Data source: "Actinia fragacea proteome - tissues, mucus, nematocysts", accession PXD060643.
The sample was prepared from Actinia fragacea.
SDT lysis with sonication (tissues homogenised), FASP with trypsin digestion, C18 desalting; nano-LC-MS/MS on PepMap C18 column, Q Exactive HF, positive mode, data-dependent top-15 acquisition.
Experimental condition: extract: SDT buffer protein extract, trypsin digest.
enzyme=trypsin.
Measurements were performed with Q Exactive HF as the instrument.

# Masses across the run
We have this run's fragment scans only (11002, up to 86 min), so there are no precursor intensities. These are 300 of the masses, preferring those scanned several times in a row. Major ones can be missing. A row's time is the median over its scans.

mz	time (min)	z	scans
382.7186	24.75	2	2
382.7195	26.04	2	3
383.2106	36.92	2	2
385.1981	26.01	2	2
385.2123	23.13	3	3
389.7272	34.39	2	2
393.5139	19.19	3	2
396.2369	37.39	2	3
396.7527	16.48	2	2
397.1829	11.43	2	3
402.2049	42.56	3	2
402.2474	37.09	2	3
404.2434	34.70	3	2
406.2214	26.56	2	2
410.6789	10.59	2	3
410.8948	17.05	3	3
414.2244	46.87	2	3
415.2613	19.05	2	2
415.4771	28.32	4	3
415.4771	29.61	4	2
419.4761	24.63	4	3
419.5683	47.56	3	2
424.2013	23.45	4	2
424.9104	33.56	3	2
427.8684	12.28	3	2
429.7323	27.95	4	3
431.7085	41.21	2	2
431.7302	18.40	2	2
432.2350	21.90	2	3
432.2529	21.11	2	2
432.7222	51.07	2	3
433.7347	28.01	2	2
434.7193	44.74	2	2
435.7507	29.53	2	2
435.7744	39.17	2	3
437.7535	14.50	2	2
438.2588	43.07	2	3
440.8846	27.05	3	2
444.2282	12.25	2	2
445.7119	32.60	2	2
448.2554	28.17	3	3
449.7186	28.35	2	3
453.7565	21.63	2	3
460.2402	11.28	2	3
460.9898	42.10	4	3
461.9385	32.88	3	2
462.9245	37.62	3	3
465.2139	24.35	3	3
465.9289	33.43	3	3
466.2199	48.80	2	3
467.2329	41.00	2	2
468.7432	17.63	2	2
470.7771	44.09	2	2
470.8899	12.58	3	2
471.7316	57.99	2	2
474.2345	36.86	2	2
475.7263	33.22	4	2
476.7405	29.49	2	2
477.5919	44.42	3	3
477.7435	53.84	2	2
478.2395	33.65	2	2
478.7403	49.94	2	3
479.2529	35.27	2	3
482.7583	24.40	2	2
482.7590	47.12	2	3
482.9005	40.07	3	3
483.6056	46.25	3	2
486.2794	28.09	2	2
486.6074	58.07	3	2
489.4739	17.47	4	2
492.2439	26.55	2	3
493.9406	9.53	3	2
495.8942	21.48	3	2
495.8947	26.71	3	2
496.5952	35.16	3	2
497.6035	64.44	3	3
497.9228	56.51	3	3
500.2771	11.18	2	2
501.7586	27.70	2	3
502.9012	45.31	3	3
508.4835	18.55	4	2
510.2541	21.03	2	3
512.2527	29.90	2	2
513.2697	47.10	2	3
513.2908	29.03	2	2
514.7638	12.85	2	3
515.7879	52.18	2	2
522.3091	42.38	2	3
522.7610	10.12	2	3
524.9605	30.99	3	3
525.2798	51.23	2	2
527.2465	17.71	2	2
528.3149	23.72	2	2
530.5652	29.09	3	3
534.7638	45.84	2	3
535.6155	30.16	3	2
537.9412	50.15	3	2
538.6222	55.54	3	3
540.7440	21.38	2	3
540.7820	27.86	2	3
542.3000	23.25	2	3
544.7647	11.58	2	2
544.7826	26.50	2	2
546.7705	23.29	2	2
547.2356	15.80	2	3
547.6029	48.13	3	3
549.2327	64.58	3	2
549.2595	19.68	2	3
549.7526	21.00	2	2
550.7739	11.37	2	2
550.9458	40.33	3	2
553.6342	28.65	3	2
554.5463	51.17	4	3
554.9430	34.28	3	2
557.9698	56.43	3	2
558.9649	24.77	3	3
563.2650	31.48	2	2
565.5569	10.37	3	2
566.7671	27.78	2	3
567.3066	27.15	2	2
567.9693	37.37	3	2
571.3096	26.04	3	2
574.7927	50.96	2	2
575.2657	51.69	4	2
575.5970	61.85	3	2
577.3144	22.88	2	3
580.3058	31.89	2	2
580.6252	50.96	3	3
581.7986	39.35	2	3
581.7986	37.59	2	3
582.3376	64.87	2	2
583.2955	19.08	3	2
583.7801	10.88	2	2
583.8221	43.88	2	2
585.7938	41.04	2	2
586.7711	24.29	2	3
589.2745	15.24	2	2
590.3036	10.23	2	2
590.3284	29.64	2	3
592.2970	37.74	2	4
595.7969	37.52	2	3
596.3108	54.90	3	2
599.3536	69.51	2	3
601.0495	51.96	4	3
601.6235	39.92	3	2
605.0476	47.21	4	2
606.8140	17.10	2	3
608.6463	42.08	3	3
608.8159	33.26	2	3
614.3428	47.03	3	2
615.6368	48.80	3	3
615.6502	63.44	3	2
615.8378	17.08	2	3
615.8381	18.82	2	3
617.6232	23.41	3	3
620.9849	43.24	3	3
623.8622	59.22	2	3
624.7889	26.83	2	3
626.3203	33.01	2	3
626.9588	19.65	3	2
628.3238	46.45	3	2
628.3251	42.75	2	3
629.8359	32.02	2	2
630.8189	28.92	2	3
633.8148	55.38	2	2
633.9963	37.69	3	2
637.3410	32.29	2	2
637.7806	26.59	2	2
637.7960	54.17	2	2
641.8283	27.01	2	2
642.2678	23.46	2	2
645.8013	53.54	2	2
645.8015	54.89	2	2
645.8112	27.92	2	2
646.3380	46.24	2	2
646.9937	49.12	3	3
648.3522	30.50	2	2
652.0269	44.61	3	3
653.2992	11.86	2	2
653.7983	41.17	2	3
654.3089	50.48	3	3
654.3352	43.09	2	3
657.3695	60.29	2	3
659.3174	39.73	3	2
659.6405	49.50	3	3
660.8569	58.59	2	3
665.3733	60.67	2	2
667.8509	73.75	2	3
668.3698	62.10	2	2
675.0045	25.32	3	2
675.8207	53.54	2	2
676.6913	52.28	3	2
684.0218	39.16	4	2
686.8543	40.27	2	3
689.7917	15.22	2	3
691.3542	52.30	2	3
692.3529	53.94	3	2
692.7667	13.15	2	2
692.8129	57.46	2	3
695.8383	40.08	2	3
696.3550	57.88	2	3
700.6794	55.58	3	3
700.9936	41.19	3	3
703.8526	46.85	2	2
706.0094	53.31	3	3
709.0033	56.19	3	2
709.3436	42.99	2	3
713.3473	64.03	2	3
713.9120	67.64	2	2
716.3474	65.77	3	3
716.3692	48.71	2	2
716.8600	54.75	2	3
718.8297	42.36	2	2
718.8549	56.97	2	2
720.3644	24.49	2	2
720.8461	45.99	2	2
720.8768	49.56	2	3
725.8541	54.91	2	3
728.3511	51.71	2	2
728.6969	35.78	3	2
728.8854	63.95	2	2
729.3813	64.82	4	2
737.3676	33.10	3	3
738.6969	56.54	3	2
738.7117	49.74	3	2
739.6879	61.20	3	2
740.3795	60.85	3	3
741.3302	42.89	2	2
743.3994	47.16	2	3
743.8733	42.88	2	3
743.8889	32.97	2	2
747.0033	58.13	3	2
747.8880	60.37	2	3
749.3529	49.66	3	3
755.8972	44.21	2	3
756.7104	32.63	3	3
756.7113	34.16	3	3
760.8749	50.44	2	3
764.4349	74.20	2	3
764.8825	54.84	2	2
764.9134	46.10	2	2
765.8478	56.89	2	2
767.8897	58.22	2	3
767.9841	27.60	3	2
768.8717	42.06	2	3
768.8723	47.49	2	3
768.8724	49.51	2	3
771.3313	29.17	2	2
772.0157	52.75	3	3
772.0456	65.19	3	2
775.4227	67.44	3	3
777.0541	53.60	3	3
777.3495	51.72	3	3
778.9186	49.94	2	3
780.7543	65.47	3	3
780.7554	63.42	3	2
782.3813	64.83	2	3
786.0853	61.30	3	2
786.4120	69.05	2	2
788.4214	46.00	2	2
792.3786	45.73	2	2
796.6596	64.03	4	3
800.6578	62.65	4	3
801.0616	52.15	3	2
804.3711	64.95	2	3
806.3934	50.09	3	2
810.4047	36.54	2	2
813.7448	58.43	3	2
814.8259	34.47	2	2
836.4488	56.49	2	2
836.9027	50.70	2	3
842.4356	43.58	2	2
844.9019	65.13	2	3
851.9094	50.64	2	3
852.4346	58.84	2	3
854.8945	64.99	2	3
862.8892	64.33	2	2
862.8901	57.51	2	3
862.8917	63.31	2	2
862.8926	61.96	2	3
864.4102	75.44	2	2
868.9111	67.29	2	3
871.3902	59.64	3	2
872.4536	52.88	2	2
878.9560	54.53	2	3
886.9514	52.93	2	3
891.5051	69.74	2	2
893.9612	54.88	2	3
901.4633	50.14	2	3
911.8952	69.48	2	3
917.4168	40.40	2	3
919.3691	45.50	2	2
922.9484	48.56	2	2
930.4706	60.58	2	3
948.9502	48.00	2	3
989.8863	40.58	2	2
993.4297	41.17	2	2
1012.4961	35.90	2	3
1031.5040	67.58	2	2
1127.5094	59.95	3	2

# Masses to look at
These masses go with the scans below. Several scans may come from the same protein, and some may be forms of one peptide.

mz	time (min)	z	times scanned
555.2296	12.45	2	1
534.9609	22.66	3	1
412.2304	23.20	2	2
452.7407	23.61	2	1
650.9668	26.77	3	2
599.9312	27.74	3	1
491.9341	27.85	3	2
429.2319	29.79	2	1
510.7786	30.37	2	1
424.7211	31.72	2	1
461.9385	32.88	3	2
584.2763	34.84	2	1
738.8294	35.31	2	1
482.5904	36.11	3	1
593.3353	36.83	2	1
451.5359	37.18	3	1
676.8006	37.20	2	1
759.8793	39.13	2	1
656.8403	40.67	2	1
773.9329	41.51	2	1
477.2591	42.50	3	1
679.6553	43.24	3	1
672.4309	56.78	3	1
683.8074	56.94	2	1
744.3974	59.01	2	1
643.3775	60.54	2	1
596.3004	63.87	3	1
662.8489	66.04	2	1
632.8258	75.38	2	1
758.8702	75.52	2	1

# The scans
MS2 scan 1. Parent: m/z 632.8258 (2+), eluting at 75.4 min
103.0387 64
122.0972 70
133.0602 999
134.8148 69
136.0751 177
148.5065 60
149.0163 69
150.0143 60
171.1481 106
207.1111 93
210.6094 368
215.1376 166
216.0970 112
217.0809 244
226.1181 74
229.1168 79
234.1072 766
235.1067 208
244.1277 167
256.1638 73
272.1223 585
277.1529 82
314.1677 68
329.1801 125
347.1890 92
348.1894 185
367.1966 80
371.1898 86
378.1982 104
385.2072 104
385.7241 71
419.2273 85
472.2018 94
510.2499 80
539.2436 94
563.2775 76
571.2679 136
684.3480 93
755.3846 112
What each peak is: 133.0602 -> y1 | 136.0751 -> imm. Y | 207.1111 -> int. AY-CO | 215.1376 -> int. LT | 216.0970 -> y2-H2O | 217.0809 -> y2-NH3 | 229.1168 -> int. VE | 234.1072 -> y2 | 235.1067 -> int. AY | 244.1277 -> a3 | 256.1638 -> int. ALA | 272.1223 -> b3 | 277.1529 -> int. YL | 314.1677 -> int. DVV | 329.1801 -> y3-H2O | 347.1890 -> y3 | 348.1894 -> int. LAY | 371.1898 -> b4 | 378.1982 -> int. YLT | 385.2072 -> int. EALA | 419.2273 -> int. ALAY | 510.2499 -> y4 | 563.2775 -> y5-H2O | 571.2679 -> b6 | 684.3480 -> b7 | 755.3846 -> b8
First choice: GDVVEALAYLTN [0.99]
Protein: Huntingtin-interacting protein K-like (LOC116295739, A0A6P8HVY0, Actinia tenebrosa)

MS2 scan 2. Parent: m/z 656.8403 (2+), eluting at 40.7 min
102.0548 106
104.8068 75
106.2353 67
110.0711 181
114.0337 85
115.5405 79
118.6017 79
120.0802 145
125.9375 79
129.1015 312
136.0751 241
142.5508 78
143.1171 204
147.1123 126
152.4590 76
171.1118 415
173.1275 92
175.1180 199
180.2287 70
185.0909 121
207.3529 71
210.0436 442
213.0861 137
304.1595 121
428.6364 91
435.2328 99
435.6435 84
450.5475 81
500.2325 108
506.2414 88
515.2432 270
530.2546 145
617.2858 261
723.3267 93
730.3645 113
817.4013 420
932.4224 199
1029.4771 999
What each peak is: 102.0548 -> imm. E | 143.1171 -> a2 | 171.1118 -> b2 | 175.1180 -> y1 | 185.0909 -> int. SP | 213.0861 -> int. PD | 304.1595 -> y2 | 500.2325 -> int. PDSLS | 506.2414 -> y9-H2O++ | 515.2432 -> y9++ | 530.2546 -> y4 | 617.2858 -> y5 | 730.3645 -> y6 | 817.4013 -> y7 | 932.4224 -> y8 | 1029.4771 -> y9
First choice: AVIPDSLSPEER [0.99]
Protein: Uncharacterized protein YMR196W-like isoform X1 (LOC116293963, A0A6P8HXD4, Actinia tenebrosa)

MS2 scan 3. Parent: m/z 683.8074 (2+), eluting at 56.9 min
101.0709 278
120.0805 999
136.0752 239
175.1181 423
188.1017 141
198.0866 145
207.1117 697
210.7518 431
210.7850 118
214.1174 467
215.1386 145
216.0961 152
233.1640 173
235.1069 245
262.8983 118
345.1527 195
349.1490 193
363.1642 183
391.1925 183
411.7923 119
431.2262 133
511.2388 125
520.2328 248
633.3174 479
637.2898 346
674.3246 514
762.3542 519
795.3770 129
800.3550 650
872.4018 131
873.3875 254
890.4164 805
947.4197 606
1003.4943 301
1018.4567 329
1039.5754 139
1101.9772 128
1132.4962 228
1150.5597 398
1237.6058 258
What each peak is: 120.0805 -> imm. F | 136.0752 -> imm. Y | 175.1181 -> y1 | 207.1117 -> a2 | 235.1069 -> b2 | 349.1490 -> b3 | 637.2898 -> y5 | 800.3550 -> y6 | 947.4197 -> y7 | 1018.4567 -> y8 | 1132.4962 -> y9
First choice: SFNAFYFEADR [0.99]
Protein: ZP domain-containing protein-like isoform X1 (LOC116301747, A0A6P8IIX6, Actinia tenebrosa)

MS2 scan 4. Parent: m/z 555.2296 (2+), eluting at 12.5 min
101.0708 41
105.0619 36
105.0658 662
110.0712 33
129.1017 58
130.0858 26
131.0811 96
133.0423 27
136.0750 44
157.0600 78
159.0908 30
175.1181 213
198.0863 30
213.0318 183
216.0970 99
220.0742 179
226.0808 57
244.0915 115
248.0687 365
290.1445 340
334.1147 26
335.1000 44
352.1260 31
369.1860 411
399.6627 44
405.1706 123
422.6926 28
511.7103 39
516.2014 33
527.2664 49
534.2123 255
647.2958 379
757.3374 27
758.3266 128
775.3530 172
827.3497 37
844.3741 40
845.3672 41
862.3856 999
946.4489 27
What each peak is: 101.0708 -> imm. Q | 133.0423 -> imm. C(cam) | 175.1181 -> y1 | 198.0863 -> int. SQ-H2O | 216.0970 -> int. SQ | 220.0742 -> a2 | 248.0687 -> b2 | 290.1445 -> y2 | 335.1000 -> b3 | 405.1706 -> y3 | 422.6926 -> y7-H2O++ | 511.7103 -> y8++ | 516.2014 -> y4-H2O | 534.2123 -> y4 | 647.2958 -> y5 | 757.3374 -> y6-H2O | 758.3266 -> y6-NH3 | 775.3530 -> y6 | 844.3741 -> y7-H2O | 862.3856 -> y7
First choice: SC(+57.02)SQLEDDR [0.99]
Protein: ZP domain-containing protein-like isoform X1 (LOC116301747, A0A6P8IIX6, Actinia tenebrosa)

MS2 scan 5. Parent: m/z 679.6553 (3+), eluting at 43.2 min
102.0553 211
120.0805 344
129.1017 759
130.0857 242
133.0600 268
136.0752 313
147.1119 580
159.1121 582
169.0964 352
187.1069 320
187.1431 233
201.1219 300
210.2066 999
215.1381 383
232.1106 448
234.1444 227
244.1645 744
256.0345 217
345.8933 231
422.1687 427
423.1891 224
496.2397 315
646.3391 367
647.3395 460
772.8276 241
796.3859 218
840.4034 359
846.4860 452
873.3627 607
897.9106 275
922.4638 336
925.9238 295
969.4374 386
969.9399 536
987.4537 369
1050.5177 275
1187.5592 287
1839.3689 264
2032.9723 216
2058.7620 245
What each peak is: 102.0553 -> imm. E | 120.0805 -> imm. F | 129.1017 -> y1-H2O | 130.0857 -> y1-NH3 | 136.0752 -> imm. Y | 147.1119 -> y1 | 159.1121 -> a2 | 169.0964 -> b2-H2O | 187.1069 -> b2 | 234.1444 -> y2 | 646.3391 -> y6 | 796.3859 -> y14++ | 922.4638 -> y8 | 925.9238 -> y17++ | 969.4374 -> y18++ | 969.9399 -> y18++ isotope | 987.4537 -> b10 | 1050.5177 -> y9 | 1187.5592 -> y10
First choice: VSGDSGYIAHQEFPDSLSK [0.99]
Protein: ZP domain-containing protein-like isoform X1 (LOC116301747, A0A6P8IIX6, Actinia tenebrosa)

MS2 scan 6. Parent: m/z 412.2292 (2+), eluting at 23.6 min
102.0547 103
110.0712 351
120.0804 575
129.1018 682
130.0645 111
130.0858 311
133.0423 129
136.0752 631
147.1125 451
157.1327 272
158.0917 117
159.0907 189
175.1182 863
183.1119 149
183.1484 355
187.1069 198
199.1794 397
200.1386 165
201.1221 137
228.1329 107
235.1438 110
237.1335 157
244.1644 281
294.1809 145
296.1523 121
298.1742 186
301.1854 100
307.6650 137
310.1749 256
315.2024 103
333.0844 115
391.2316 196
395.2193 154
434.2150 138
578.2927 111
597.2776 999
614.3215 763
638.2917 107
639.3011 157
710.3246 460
What each peak is: -
First choice: unidentified

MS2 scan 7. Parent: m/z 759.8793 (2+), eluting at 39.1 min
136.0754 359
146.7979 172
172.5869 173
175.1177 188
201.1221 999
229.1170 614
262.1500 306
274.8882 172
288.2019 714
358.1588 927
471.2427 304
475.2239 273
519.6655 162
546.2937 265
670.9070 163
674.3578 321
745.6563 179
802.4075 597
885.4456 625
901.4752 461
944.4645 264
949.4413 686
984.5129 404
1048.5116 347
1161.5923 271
What each peak is: 175.1177 -> y1 | 201.1221 -> a2 | 229.1170 -> b2 | 262.1500 -> y2 | 358.1588 -> b3 | 471.2427 -> b4 | 475.2239 -> y8++ | 546.2937 -> y5 | 674.3578 -> y6 | 802.4075 -> y7 | 885.4456 -> y8-CH4SO | 949.4413 -> y8 | 984.5129 -> y9-CH4SO | 1048.5116 -> y9 | 1161.5923 -> y10
First choice: DIELVM(+15.99)QQANVSR [0.99]
Protein: Nascent polypeptide-associated complex subunit alpha-like (LOC116299275, A0A6P8ICY4, Actinia tenebrosa)

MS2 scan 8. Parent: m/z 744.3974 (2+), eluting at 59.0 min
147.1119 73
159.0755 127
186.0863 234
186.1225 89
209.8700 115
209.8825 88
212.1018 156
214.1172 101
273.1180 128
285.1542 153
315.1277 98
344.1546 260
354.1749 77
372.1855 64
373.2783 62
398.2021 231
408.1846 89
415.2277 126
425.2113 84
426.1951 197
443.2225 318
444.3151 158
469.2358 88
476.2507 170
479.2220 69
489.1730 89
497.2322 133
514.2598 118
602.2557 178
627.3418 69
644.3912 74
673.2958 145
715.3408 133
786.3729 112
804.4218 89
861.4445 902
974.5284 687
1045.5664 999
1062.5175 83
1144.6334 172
What each peak is: 147.1119 -> y1 | 159.0755 -> b2 | 186.0863 -> int. AN | 186.1225 -> int. NV-CO | 212.1018 -> b3-H2O | 214.1172 -> int. NV | 273.1180 -> int. SAN | 285.1542 -> int. ANV | 344.1546 -> b4 | 372.1855 -> int. SANV | 373.2783 -> y3 | 415.2277 -> a5 | 425.2113 -> b5-H2O | 426.1951 -> b5-NH3 | 443.2225 -> b5 | 444.3151 -> y4 | 497.2322 -> b6-NH3 | 514.2598 -> b6 | 627.3418 -> b7 | 644.3912 -> y6 | 804.4218 -> y7 | 861.4445 -> y8 | 974.5284 -> y9 | 1045.5664 -> y10 | 1144.6334 -> y11
First choice: ASANVAIGC(+57.02)AEALLK [0.75]

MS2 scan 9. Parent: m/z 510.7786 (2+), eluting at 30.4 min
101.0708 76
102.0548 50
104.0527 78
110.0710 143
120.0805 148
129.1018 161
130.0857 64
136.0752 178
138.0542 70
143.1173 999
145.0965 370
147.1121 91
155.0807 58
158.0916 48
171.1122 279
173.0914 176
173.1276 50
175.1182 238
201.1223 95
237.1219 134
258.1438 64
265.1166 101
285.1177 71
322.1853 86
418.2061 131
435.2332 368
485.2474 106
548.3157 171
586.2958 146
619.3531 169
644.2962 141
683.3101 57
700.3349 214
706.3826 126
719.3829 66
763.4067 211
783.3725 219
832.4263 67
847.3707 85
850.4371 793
What each peak is: 136.0752 -> imm. Y | 143.1173 -> a2 | 158.0916 -> y1-NH3 | 171.1122 -> b2 | 173.1276 -> int. IS-CO | 175.1182 -> y1 | 201.1223 -> int. IS | 258.1438 -> b3 | 418.2061 -> y3-NH3 | 435.2332 -> y3 | 548.3157 -> y4 | 619.3531 -> y5 | 706.3826 -> y6 | 763.4067 -> y7 | 832.4263 -> y8-H2O | 850.4371 -> y8
First choice: GISGSALPYR [0.99]
Protein: Small ribosomal subunit protein uS15 (LOC116299558, A0A6P8I7U3, Actinia tenebrosa)

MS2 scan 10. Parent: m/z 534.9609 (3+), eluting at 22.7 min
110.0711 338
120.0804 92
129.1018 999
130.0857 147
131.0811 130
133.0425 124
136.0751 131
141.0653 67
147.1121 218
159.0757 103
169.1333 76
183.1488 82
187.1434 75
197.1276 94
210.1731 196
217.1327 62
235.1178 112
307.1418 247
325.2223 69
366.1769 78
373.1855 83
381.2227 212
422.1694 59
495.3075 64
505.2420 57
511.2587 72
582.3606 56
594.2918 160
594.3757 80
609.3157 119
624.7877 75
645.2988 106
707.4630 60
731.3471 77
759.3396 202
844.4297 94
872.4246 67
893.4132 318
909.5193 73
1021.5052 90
What each peak is: 120.0804 -> imm. F | 129.1018 -> y1-H2O | 130.0857 -> y1-NH3 | 133.0425 -> imm. C(cam) | 147.1121 -> y1 | 307.1418 -> y2 | 325.2223 -> int. PVK | 373.1855 -> int. PFQ | 422.1694 -> y3 | 511.2587 -> y8++ | 582.3606 -> b6 | 609.3157 -> y10++ | 893.4132 -> y7 | 1021.5052 -> y8
First choice: KVSAPVKPFQVN(+0.98)C(+57.02)K [0.90]
Protein: ZP domain-containing protein-like isoform X1 (LOC116301747, A0A6P8IIX6, Actinia tenebrosa)

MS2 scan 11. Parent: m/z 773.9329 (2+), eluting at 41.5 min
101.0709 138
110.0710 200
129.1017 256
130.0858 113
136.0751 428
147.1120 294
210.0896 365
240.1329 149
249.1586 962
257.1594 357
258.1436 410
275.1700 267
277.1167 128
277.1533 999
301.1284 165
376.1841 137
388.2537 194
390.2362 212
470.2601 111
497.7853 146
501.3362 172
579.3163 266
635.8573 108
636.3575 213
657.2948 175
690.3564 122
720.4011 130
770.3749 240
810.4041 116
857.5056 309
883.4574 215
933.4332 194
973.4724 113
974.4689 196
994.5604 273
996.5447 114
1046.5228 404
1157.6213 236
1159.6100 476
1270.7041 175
What each peak is: 101.0709 -> imm. Q | 110.0710 -> imm. H | 129.1017 -> y1-H2O | 130.0858 -> y1-NH3 | 136.0751 -> imm. Y | 147.1120 -> y1 | 249.1586 -> a2 | 257.1594 -> y2-H2O | 258.1436 -> y2-NH3 | 275.1700 -> y2 | 277.1533 -> b2 | 301.1284 -> int. YH | 388.2537 -> y3 | 390.2362 -> b3 | 470.2601 -> int. NEIL | 497.7853 -> y8++ | 501.3362 -> y4 | 579.3163 -> y9++ | 635.8573 -> y10++ | 690.3564 -> b5 | 857.5056 -> y7 | 933.4332 -> b7 | 994.5604 -> y8 | 1046.5228 -> b8 | 1157.6213 -> y9 | 1159.6100 -> b9 | 1270.7041 -> y10
First choice: YIIYHNEILIQK [0.99]
Protein: ZP domain-containing protein-like isoform X1 (LOC116301747, A0A6P8IIX6, Actinia tenebrosa)

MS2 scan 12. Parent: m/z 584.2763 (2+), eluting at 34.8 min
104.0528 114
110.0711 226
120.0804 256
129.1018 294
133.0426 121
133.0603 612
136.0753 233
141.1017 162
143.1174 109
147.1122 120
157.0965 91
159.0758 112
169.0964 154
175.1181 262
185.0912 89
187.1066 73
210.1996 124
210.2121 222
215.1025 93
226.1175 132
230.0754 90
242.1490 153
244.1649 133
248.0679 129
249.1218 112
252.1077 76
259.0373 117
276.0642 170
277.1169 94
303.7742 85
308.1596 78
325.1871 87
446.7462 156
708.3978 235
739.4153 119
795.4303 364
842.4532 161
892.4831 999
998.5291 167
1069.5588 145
What each peak is: 133.0426 -> imm. C(cam) | 136.0753 -> imm. Y | 175.1181 -> y1 | 248.0679 -> a2 | 276.0642 -> b2 | 446.7462 -> y8++ | 708.3978 -> y6 | 795.4303 -> y7 | 892.4831 -> y8
First choice: DC(+57.02)PSGYVTLR [0.90]
Protein: UPF0577 protein KIAA1324-like (LOC116295656, A0A6P8HVN7, Actinia tenebrosa)

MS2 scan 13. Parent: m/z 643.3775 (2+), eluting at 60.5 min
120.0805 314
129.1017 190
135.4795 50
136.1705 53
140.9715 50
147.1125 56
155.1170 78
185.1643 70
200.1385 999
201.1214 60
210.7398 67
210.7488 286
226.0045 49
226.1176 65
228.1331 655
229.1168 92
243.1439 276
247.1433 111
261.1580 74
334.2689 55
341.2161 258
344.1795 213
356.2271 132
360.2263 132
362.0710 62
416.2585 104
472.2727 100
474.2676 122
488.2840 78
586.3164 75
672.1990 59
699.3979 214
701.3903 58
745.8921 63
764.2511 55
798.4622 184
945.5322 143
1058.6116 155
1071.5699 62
What each peak is: 120.0805 -> imm. F | 200.1385 -> a2 | 228.1331 -> b2 | 229.1168 -> y2-H2O | 243.1439 -> int. NK | 247.1433 -> int. FV | 261.1580 -> int. LF | 341.2161 -> b3 | 344.1795 -> y3 | 356.2271 -> int. INK | 360.2263 -> int. LFV | 472.2727 -> y4 | 474.2676 -> int. FVIN | 488.2840 -> b4 | 586.3164 -> y5 | 699.3979 -> y6 | 798.4622 -> y7 | 945.5322 -> y8 | 1058.6116 -> y9
First choice: NILFVINKPEV [0.99]
Protein: Nascent polypeptide-associated complex subunit alpha-like (LOC116299275, A0A6P8ICY4, Actinia tenebrosa)

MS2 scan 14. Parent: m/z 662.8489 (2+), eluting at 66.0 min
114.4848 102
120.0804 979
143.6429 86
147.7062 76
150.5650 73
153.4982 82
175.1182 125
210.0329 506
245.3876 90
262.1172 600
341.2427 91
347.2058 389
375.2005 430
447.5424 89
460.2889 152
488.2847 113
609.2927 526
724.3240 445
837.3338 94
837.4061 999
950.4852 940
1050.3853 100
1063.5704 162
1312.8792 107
What each peak is: 120.0804 -> imm. F | 175.1182 -> y1 | 262.1172 -> b3 | 347.2058 -> a4 | 375.2005 -> b4 | 460.2889 -> a5 | 488.2847 -> b5 | 609.2927 -> y5 | 724.3240 -> y6 | 837.4061 -> y7 | 950.4852 -> y8 | 1063.5704 -> y9
First choice: GGFILLDGETFR [0.99]
Protein: Methanethiol oxidase (LOC116301526, A0A6P8IIG1, Actinia tenebrosa)

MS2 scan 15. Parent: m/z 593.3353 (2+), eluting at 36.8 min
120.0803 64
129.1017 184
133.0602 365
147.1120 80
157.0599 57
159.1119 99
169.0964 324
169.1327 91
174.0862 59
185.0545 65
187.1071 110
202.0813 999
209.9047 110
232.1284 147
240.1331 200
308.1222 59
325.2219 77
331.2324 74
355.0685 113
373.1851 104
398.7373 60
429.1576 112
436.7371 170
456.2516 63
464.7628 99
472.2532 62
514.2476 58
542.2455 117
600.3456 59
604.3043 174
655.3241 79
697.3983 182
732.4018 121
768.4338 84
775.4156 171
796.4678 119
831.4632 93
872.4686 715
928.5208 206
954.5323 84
What each peak is: 120.0803 -> imm. F | 133.0602 -> y1 | 159.1119 -> a2 | 169.0964 -> b2-H2O | 187.1071 -> b2 | 232.1284 -> y2 | 240.1331 -> b3-H2O | 325.2219 -> int. PVK | 373.1851 -> int. PFQ | 456.2516 -> y8-NH3++ | 464.7628 -> y8++ | 472.2532 -> int. PFQV | 604.3043 -> y5 | 697.3983 -> int. PVKPFQ | 732.4018 -> y6 | 831.4632 -> y7 | 928.5208 -> y8 | 954.5323 -> b9
First choice: VSAPVKPFQVN [0.99]
Protein: ZP domain-containing protein-like isoform X1 (LOC116301747, A0A6P8IIX6, Actinia tenebrosa)

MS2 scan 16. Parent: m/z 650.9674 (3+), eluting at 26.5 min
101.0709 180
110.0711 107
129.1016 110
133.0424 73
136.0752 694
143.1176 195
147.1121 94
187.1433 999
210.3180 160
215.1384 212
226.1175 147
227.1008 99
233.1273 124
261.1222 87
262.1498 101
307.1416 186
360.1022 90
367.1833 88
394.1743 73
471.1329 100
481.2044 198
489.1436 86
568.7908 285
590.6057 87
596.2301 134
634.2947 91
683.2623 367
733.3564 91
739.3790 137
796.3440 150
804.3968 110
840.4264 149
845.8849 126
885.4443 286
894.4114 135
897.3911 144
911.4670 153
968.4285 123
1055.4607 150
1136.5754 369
What each peak is: 101.0709 -> imm. Q | 110.0711 -> imm. H | 129.1016 -> y1-H2O | 133.0424 -> imm. C(cam) | 136.0752 -> imm. Y | 147.1121 -> y1 | 233.1273 -> a2 | 261.1222 -> b2 | 307.1416 -> y2 | 394.1743 -> y3 | 481.2044 -> y4 | 596.2301 -> y5 | 683.2623 -> y6 | 733.3564 -> int. PELQHQ | 796.3440 -> y7 | 845.8849 -> y15++ | 894.4114 -> y16++ | 897.3911 -> y8 | 968.4285 -> y9 | 1055.4607 -> y10
First choice: YPELQHQSATLSDSSC(+57.02)K [0.99]
Protein: ZP domain-containing protein-like isoform X1 (LOC116301747, A0A6P8IIX6, Actinia tenebrosa)
Looks chimeric with: TIEDEDLPQATGAAQHQK [z=3] - 215.1384 -> b2 | 739.3790 -> y7 | 840.4264 -> y8 | 911.4670 -> y9 | 1136.5754 -> y11

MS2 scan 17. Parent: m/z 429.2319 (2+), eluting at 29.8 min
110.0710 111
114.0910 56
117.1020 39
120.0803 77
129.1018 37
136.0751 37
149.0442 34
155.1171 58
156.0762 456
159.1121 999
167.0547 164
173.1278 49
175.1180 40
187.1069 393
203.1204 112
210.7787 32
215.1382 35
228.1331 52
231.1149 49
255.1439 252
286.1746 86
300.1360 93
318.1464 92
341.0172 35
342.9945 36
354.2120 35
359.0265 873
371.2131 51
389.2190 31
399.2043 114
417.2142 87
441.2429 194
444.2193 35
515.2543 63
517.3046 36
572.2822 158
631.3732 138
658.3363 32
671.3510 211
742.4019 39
What each peak is: 110.0710 -> imm. H | 156.0762 -> y1 | 159.1121 -> a2 | 187.1069 -> b2 | 203.1204 -> int. VM-CO | 231.1149 -> int. VM | 255.1439 -> y2 | 286.1746 -> b3 | 300.1360 -> int. VMS-H2O | 318.1464 -> int. VMS | 354.2120 -> y3 | 389.2190 -> a4 | 399.2043 -> b4-H2O | 417.2142 -> b4 | 441.2429 -> y4 | 572.2822 -> y5 | 671.3510 -> y6
First choice: SVVMSVVH [0.99]
Protein: ZP domain-containing protein-like isoform X1 (LOC116301747, A0A6P8IIX6, Actinia tenebrosa)

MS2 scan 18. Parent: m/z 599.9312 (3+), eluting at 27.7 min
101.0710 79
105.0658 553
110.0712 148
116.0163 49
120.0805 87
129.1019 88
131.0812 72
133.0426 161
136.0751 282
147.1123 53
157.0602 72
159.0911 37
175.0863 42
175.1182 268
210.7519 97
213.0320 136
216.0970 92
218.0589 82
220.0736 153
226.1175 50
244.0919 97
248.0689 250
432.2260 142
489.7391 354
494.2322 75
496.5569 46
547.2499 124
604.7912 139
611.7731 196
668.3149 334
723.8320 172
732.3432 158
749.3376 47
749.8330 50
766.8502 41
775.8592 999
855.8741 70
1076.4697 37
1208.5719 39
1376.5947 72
Against scan 4, the neutral mass is about 688.33 Da heavier. Recurring here: that scan's b2 and y1. Shifted by that mass, divided by the ion's charge: scan 4's y8++ to 855.8741 (y14++ here).
What each peak is: 101.0710 -> imm. Q | 120.0805 -> imm. F | 133.0426 -> imm. C(cam) | 175.1182 -> y1 | 216.0970 -> int. SQ | 220.0736 -> a2 | 248.0689 -> b2 | 432.2260 -> y7++ | 489.7391 -> y8++ | 494.2322 -> y4 | 547.2499 -> y9++ | 611.7731 -> y10++ | 668.3149 -> y11++ | 723.8320 -> y12-NH3++ | 732.3432 -> y12++ | 766.8502 -> y13-H2O++ | 775.8592 -> y13++ | 855.8741 -> y14++ | 1076.4697 -> y9-NH3
First choice: SC(+57.02)SQLEDDRNVGFDR [0.99]
Protein: ZP domain-containing protein-like isoform X1 (LOC116301747, A0A6P8IIX6, Actinia tenebrosa)

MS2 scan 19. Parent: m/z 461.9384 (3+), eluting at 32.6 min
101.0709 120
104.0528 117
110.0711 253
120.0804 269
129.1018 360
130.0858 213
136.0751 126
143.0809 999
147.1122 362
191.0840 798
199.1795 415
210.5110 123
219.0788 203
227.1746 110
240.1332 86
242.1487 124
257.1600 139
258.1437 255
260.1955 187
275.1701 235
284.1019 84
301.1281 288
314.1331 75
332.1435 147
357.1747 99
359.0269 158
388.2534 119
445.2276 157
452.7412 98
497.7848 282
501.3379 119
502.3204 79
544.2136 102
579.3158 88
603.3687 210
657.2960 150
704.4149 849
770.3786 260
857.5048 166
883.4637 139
Compared with scan 11, this peptide measures about 163.06 Da lighter. Recurring here: that scan's y1, y2, y3, y4, y7, y8++ and y9++. Moved by the same mass: scan 11's b3 to 227.1746 (b2 here), b7 to 770.3786 (b6 here), b8 to 883.4637 (b7 here).
What each peak is: 101.0709 -> imm. Q | 110.0711 -> imm. H | 129.1018 -> y1-H2O | 130.0858 -> y1-NH3 | 136.0751 -> imm. Y | 147.1122 -> y1 | 199.1795 -> a2 | 227.1746 -> b2 | 257.1600 -> y2-H2O | 258.1437 -> y2-NH3 | 275.1701 -> y2 | 357.1747 -> int. NEI | 388.2534 -> y3 | 497.7848 -> y8++ | 501.3379 -> y4 | 544.2136 -> int. YHNE | 579.3158 -> y9++ | 770.3786 -> b6 | 857.5048 -> y7 | 883.4637 -> b7
First choice: IIYHNEILIQK [0.99]
Protein: ZP domain-containing protein-like isoform X1 (LOC116301747, A0A6P8IIX6, Actinia tenebrosa)

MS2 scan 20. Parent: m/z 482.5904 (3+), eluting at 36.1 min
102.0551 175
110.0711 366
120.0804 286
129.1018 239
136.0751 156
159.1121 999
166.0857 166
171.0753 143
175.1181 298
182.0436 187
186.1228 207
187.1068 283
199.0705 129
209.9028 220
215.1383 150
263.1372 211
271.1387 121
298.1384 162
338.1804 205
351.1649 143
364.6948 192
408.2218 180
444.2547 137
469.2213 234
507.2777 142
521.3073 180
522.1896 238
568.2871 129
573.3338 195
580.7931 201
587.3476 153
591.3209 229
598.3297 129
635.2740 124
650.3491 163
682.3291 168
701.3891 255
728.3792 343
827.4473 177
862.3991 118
What each peak is: 110.0711 -> imm. H | 120.0804 -> imm. F | 159.1121 -> a2 | 175.1181 -> y1 | 187.1068 -> b2 | 364.6948 -> y6++ | 444.2547 -> y4 | 507.2777 -> y9++ | 580.7931 -> y10++ | 591.3209 -> y5 | 728.3792 -> y6 | 827.4473 -> y7
First choice: SVVM(+15.99)SVVHFTPAR [0.99]
Protein: ZP domain-containing protein-like isoform X1 (LOC116301747, A0A6P8IIX6, Actinia tenebrosa)

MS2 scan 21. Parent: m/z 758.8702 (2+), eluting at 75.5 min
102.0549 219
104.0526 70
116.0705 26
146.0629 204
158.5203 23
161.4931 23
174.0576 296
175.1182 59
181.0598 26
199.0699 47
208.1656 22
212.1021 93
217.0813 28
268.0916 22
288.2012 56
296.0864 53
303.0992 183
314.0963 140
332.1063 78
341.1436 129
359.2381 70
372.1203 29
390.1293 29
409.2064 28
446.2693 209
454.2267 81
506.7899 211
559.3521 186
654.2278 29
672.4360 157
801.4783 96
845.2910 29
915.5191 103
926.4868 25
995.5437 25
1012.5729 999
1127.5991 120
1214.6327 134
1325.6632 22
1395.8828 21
What each peak is: 102.0549 -> imm. E | 104.0526 -> imm. M | 146.0629 -> a1 | 174.0576 -> b1 | 175.1182 -> y1 | 199.0699 -> int. ES-H2O | 212.1021 -> int. PN | 217.0813 -> int. ES | 288.2012 -> y2 | 303.0992 -> b2 | 314.0963 -> int. ESD-H2O | 332.1063 -> int. ESD | 341.1436 -> int. PNE | 359.2381 -> y3 | 372.1203 -> b3-H2O | 390.1293 -> b3 | 446.2693 -> y4 | 454.2267 -> int. PNEL | 506.7899 -> y9++ | 559.3521 -> y5 | 672.4360 -> y6 | 801.4783 -> y7 | 845.2910 -> b7 | 915.5191 -> y8 | 995.5437 -> y9-NH3 | 1012.5729 -> y9 | 1127.5991 -> y10 | 1214.6327 -> y11 | 1325.6632 -> y12-H2O
First choice: (+42.01)-MESDPNELLSALR [0.99]
Protein: Amyloid beta A4 precursor protein-binding family B member 1-interacting protein-like isoform X1 (LOC116299314, A0A6P8I998, Actinia tenebrosa)

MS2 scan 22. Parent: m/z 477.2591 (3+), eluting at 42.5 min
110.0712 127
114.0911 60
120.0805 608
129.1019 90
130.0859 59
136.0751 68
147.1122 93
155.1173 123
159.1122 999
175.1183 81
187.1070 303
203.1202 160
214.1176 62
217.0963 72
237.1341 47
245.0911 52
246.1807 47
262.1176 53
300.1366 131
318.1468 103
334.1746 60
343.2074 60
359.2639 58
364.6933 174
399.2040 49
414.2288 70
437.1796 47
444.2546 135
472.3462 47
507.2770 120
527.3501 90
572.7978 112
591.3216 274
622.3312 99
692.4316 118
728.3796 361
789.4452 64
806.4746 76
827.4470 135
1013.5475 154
Against scan 20, this peptide measures about 15.99 Da lighter. The peaks in common include that scan's b2, y1, y4, y5, y6, y6++, y7 and y9++. Shifted by that mass, divided by the ion's charge: scan 20's y10++ to 572.7978.
What each peak is: 110.0712 -> imm. H | 120.0805 -> imm. F | 159.1122 -> a2 | 175.1183 -> y1 | 187.1070 -> b2 | 214.1176 -> y4-NH3++ | 237.1341 -> int. VH | 300.1366 -> int. VMS-H2O | 318.1468 -> int. VMS | 343.2074 -> y3 | 364.6933 -> y6++ | 399.2040 -> b4-H2O | 414.2288 -> y7++ | 444.2546 -> y4 | 507.2770 -> y9++ | 572.7978 -> y10++ | 591.3216 -> y5 | 622.3312 -> y11++ | 728.3796 -> y6 | 827.4470 -> y7 | 1013.5475 -> y9
First choice: SVVMSVVHFTPAR [0.99]
Protein: ZP domain-containing protein-like isoform X1 (LOC116301747, A0A6P8IIX6, Actinia tenebrosa)

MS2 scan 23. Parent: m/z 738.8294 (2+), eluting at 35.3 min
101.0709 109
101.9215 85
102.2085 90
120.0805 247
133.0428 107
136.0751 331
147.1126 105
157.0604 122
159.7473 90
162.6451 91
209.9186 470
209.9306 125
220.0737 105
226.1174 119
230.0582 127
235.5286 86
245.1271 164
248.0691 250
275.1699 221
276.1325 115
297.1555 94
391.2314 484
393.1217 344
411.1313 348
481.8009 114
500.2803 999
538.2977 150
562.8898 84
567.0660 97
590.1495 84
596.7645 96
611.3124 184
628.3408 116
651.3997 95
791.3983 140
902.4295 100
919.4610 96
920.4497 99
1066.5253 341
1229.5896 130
What each peak is: 101.0709 -> imm. Q | 120.0805 -> imm. F | 133.0428 -> a1 | 136.0751 -> imm. Y | 147.1126 -> y1 | 220.0737 -> a2 | 226.1174 -> int. QP | 230.0582 -> b2-H2O | 248.0691 -> b2 | 275.1699 -> y3 | 276.1325 -> int. FQ | 297.1555 -> int. PQA | 393.1217 -> b3-H2O | 411.1313 -> b3 | 500.2803 -> y5 | 611.3124 -> y6-NH3 | 628.3408 -> y6 | 791.3983 -> y7 | 902.4295 -> y8-NH3 | 919.4610 -> y8 | 1066.5253 -> y9 | 1229.5896 -> y10
First choice: C(+57.02)SYFQYQPQAGK [0.99]
Protein: UPF0577 protein KIAA1324-like (LOC116295656, A0A6P8HVN7, Actinia tenebrosa)

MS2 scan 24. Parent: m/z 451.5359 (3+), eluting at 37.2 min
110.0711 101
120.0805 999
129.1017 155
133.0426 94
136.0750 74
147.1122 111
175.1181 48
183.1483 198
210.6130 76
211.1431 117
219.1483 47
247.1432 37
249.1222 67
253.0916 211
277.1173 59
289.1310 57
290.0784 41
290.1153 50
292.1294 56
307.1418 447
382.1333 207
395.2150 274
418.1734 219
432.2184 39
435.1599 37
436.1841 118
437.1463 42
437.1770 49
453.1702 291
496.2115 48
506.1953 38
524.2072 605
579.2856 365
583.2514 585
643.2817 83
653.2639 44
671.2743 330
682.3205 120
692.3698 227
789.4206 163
What each peak is: 110.0711 -> imm. H | 120.0805 -> imm. F | 129.1017 -> y1-H2O | 133.0426 -> imm. C(cam) | 147.1122 -> y1 | 219.1483 -> int. FV-CO | 247.1432 -> int. FV | 249.1222 -> int. FE-CO | 253.0916 -> b2 | 277.1173 -> int. FE | 289.1310 -> y2-H2O | 290.0784 -> int. EC(+57.02) | 290.1153 -> y2-NH3 | 292.1294 -> y4++ | 307.1418 -> y2 | 382.1333 -> b3 | 418.1734 -> y3-H2O | 435.1599 -> b4-H2O | 436.1841 -> y3 | 437.1463 -> int. FEC(+57.02) | 453.1702 -> b4 | 496.2115 -> a5 | 506.1953 -> b5-H2O | 524.2072 -> b5 | 583.2514 -> y4 | 643.2817 -> a6 | 653.2639 -> b6-H2O | 671.2743 -> b6 | 682.3205 -> y5
First choice: DHEAAFVFEC(+57.02)K [0.99]
Protein: ZP domain-containing protein-like isoform X1 (LOC116301747, A0A6P8IIX6, Actinia tenebrosa)

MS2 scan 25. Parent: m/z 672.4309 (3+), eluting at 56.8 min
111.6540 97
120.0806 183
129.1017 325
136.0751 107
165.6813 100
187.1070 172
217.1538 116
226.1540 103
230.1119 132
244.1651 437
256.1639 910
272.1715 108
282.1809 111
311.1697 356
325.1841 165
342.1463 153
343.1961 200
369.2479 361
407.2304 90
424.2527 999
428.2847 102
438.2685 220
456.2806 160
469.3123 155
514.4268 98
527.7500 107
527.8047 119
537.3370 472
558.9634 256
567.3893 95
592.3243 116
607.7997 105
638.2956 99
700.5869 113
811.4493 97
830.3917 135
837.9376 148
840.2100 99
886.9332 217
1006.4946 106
What each peak is: -
First choice: unknown

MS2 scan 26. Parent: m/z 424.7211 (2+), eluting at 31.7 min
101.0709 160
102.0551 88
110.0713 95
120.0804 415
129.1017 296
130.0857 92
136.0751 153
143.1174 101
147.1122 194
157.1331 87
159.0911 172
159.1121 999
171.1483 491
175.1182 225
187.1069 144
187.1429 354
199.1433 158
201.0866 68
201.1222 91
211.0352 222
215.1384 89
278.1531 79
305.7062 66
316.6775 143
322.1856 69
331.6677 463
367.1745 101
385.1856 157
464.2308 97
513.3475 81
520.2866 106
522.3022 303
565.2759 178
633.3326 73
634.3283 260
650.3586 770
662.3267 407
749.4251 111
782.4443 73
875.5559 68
What each peak is: 129.1017 -> y1-H2O | 130.0857 -> y1-NH3 | 147.1122 -> y1 | 159.0911 -> imm. W | 159.1121 -> a2 | 187.1069 -> b2 | 278.1531 -> y2 | 331.6677 -> y5++ | 367.1745 -> int. PTW-H2O | 385.1856 -> int. PTW | 464.2308 -> y3 | 565.2759 -> y4 | 662.3267 -> y5
First choice: SVPTWMK [0.98]
Protein: Small ribosomal subunit protein uS15 (LOC116299558, A0A6P8I7U3, Actinia tenebrosa)

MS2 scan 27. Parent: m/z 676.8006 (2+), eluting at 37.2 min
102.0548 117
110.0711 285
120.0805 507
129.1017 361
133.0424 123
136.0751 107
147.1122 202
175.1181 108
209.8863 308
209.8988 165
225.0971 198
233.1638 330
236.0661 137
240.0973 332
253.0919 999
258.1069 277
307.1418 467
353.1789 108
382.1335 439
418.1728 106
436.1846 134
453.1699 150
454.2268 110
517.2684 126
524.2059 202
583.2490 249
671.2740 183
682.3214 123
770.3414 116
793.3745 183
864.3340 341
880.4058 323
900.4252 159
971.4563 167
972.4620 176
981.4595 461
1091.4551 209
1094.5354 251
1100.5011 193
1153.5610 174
Same neutral mass as scan 24, in a different charge state and at about the same time. Shared peaks include scan 24's b4, b5, b6, y1, y2, y3, y4 and y5.
What each peak is: 102.0548 -> imm. E | 110.0711 -> imm. H | 120.0805 -> imm. F | 129.1017 -> y1-H2O | 133.0424 -> imm. C(cam) | 147.1122 -> y1 | 225.0971 -> a2 | 253.0919 -> b2 | 307.1418 -> y2 | 382.1335 -> b3 | 418.1728 -> y3-H2O | 436.1846 -> y3 | 453.1699 -> b4 | 524.2059 -> b5 | 583.2490 -> y4 | 671.2740 -> b6 | 682.3214 -> y5 | 770.3414 -> b7 | 900.4252 -> y7 | 971.4563 -> y8 | 972.4620 -> y8 isotope | 1100.5011 -> y9
First choice: DHEAAFVFEC(+57.02)K [0.99]
Protein: ZP domain-containing protein-like isoform X1 (LOC116301747, A0A6P8IIX6, Actinia tenebrosa)

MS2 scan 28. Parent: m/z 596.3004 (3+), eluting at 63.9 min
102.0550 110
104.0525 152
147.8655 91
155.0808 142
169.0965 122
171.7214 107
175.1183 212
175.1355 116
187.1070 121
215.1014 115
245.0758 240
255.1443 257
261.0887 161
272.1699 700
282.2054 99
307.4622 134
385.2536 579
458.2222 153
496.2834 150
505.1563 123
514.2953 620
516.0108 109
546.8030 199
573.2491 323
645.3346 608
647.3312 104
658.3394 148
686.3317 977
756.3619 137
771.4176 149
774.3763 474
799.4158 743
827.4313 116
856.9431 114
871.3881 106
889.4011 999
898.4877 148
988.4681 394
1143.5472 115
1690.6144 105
What each peak is: 102.0550 -> imm. E | 104.0525 -> imm. M | 175.1183 -> y1 | 187.1070 -> int. DV-CO | 215.1014 -> int. DV | 245.0758 -> int. DE | 255.1443 -> y2-NH3 | 261.0887 -> int. EM | 272.1699 -> y2 | 385.2536 -> y3 | 458.2222 -> b4 | 496.2834 -> y4-H2O | 505.1563 -> int. DEME | 514.2953 -> y4 | 573.2491 -> b5 | 645.3346 -> y5 | 658.3394 -> a6 | 686.3317 -> b6 | 756.3619 -> y6-H2O | 771.4176 -> a7 | 774.3763 -> y6 | 799.4158 -> b7 | 871.3881 -> y7-H2O | 889.4011 -> y7 | 898.4877 -> b8 | 988.4681 -> y8
First choice: KDDVDLIVDEMEIPR [0.99]
Protein: Huntingtin-interacting protein K-like (LOC116295739, A0A6P8HVY0, Actinia tenebrosa)

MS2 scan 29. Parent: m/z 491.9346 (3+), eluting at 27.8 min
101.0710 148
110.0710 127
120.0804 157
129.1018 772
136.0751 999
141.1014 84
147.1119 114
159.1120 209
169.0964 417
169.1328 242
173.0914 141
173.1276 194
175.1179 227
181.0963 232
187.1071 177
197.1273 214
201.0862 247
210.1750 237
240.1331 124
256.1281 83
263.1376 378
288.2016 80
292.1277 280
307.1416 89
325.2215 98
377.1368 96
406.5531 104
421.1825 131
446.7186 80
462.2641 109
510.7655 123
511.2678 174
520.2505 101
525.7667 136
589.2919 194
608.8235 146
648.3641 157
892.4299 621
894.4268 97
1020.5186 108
Relative to scan 15, this peptide measures about 288.13 Da heavier. Recurring here: scan 15's b2. Moved by the same mass, divided by the ion's charge: scan 15's y1 to 421.1825 (y3 here), y2 to 520.2505 (y4 here), y5 to 892.4299 (y7 here), y6 to 1020.5186 (y8 here), y8++ to 608.8235 (y10++ here).
What each peak is: 101.0710 -> imm. Q | 120.0804 -> imm. F | 129.1018 -> y1-H2O | 147.1119 -> y1 | 159.1120 -> a2 | 169.0964 -> b2-H2O | 187.1071 -> b2 | 240.1331 -> b3-H2O | 256.1281 -> int. SAP | 307.1416 -> y2 | 325.2215 -> int. PVK | 421.1825 -> y3 | 446.7186 -> y7++ | 510.7655 -> y8++ | 520.2505 -> y4 | 608.8235 -> y10++ | 892.4299 -> y7 | 1020.5186 -> y8
First choice: VSAPVKPFQVNC(+57.02)K [0.99]
Protein: ZP domain-containing protein-like isoform X1 (LOC116301747, A0A6P8IIX6, Actinia tenebrosa)

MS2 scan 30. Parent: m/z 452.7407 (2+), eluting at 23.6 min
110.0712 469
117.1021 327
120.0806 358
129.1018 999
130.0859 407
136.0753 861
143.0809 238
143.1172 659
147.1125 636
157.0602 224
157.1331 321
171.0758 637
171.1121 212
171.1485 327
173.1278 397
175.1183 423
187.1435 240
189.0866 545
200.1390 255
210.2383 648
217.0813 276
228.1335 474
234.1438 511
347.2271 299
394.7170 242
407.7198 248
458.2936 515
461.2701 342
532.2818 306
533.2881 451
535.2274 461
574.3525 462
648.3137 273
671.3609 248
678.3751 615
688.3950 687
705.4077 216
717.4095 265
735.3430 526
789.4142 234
What each peak is: -
First choice: unknown

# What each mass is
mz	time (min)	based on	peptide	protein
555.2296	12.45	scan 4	SC(+57.02)SQLEDDR	ZP domain-containing protein-like isoform X1 (A0A6P8IIX6)
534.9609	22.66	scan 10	KVSAPVKPFQVN(+0.98)C(+57.02)K	ZP domain-containing protein-like isoform X1 (A0A6P8IIX6)
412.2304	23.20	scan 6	unassigned	-
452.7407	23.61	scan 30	unassigned	-
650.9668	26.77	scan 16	YPELQHQSATLSDSSC(+57.02)K	ZP domain-containing protein-like isoform X1 (A0A6P8IIX6)
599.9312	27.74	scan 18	SC(+57.02)SQLEDDRNVGFDR	ZP domain-containing protein-like isoform X1 (A0A6P8IIX6)
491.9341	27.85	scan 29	VSAPVKPFQVNC(+57.02)K	ZP domain-containing protein-like isoform X1 (A0A6P8IIX6)
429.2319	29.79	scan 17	SVVMSVVH	ZP domain-containing protein-like isoform X1 (A0A6P8IIX6)
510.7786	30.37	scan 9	GISGSALPYR	Small ribosomal subunit protein uS15 (A0A6P8I7U3)
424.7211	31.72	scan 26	SVPTWMK	Small ribosomal subunit protein uS15 (A0A6P8I7U3)
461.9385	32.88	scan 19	IIYHNEILIQK	ZP domain-containing protein-like isoform X1 (A0A6P8IIX6)
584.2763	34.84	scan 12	DC(+57.02)PSGYVTLR	UPF0577 protein KIAA1324-like (A0A6P8HVN7)
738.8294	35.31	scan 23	C(+57.02)SYFQYQPQAGK	UPF0577 protein KIAA1324-like (A0A6P8HVN7)
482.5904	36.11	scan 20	SVVM(+15.99)SVVHFTPAR	ZP domain-containing protein-like isoform X1 (A0A6P8IIX6)
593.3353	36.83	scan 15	VSAPVKPFQVN	ZP domain-containing protein-like isoform X1 (A0A6P8IIX6)
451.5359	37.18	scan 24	DHEAAFVFEC(+57.02)K	ZP domain-containing protein-like isoform X1 (A0A6P8IIX6)
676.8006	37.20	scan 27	DHEAAFVFEC(+57.02)K	ZP domain-containing protein-like isoform X1 (A0A6P8IIX6)
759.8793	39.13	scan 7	DIELVM(+15.99)QQANVSR	Nascent polypeptide-associated complex subunit alpha-like (A0A6P8ICY4)
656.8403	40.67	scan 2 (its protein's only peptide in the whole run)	AVIPDSLSPEER	Uncharacterized protein YMR196W-like isoform X1 (A0A6P8HXD4) (rests on one peptide)
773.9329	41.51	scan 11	YIIYHNEILIQK	ZP domain-containing protein-like isoform X1 (A0A6P8IIX6)
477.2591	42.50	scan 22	SVVMSVVHFTPAR	ZP domain-containing protein-like isoform X1 (A0A6P8IIX6)
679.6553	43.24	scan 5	VSGDSGYIAHQEFPDSLSK	ZP domain-containing protein-like isoform X1 (A0A6P8IIX6)
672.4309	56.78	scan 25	unassigned	-
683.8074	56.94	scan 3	SFNAFYFEADR	ZP domain-containing protein-like isoform X1 (A0A6P8IIX6)
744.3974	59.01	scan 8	ASANVAIGC(+57.02)AEALLK (uncertain)	-
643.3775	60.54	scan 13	NILFVINKPEV	Nascent polypeptide-associated complex subunit alpha-like (A0A6P8ICY4)
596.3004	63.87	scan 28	KDDVDLIVDEMEIPR	Huntingtin-interacting protein K-like (A0A6P8HVY0)
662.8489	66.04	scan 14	GGFILLDGETFR	Methanethiol oxidase (A0A6P8IIG1)
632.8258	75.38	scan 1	GDVVEALAYLTN	Huntingtin-interacting protein K-like (A0A6P8HVY0)
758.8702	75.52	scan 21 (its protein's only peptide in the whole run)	(+42.01)-MESDPNELLSALR	Amyloid beta A4 precursor protein-binding family B member 1-interacting protein-like isoform X1 (A0A6P8I998) (rests on one peptide)

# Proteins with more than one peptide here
- Scans 1 and 28: 2 peptides of Huntingtin-interacting protein K-like (LOC116295739, A0A6P8HVY0, Actinia tenebrosa). These scans cover residues 65-79 and 91-102 of its 102 residues.
- Scans 3, 4, 5, 10, 11, 15, 16, 17, 18, 19, 20, 22, 24, 27 and 29: 13 peptides of ZP domain-containing protein-like isoform X1 (LOC116301747, A0A6P8IIX6, Actinia tenebrosa). These scans cover residues 162-180, 281-295, 318-331, 344-360, 390-401, 415-425, 429-441 and 543-553 of its 666 residues.
- Scans 7 and 13: 2 peptides of Nascent polypeptide-associated complex subunit alpha-like (LOC116299275, A0A6P8ICY4, Actinia tenebrosa). These scans cover residues 96-106 and 152-164 of its 187 residues.
- Scans 9 and 26: 2 peptides of Small ribosomal subunit protein uS15 (LOC116299558, A0A6P8I7U3, Actinia tenebrosa). These scans cover residues 10-19 and 21-27 of its 151 residues.
- Scans 12 and 23: 2 peptides of UPF0577 protein KIAA1324-like (LOC116295656, A0A6P8HVN7, Actinia tenebrosa). These scans cover residues 281-292 and 408-417 of its 994 residues.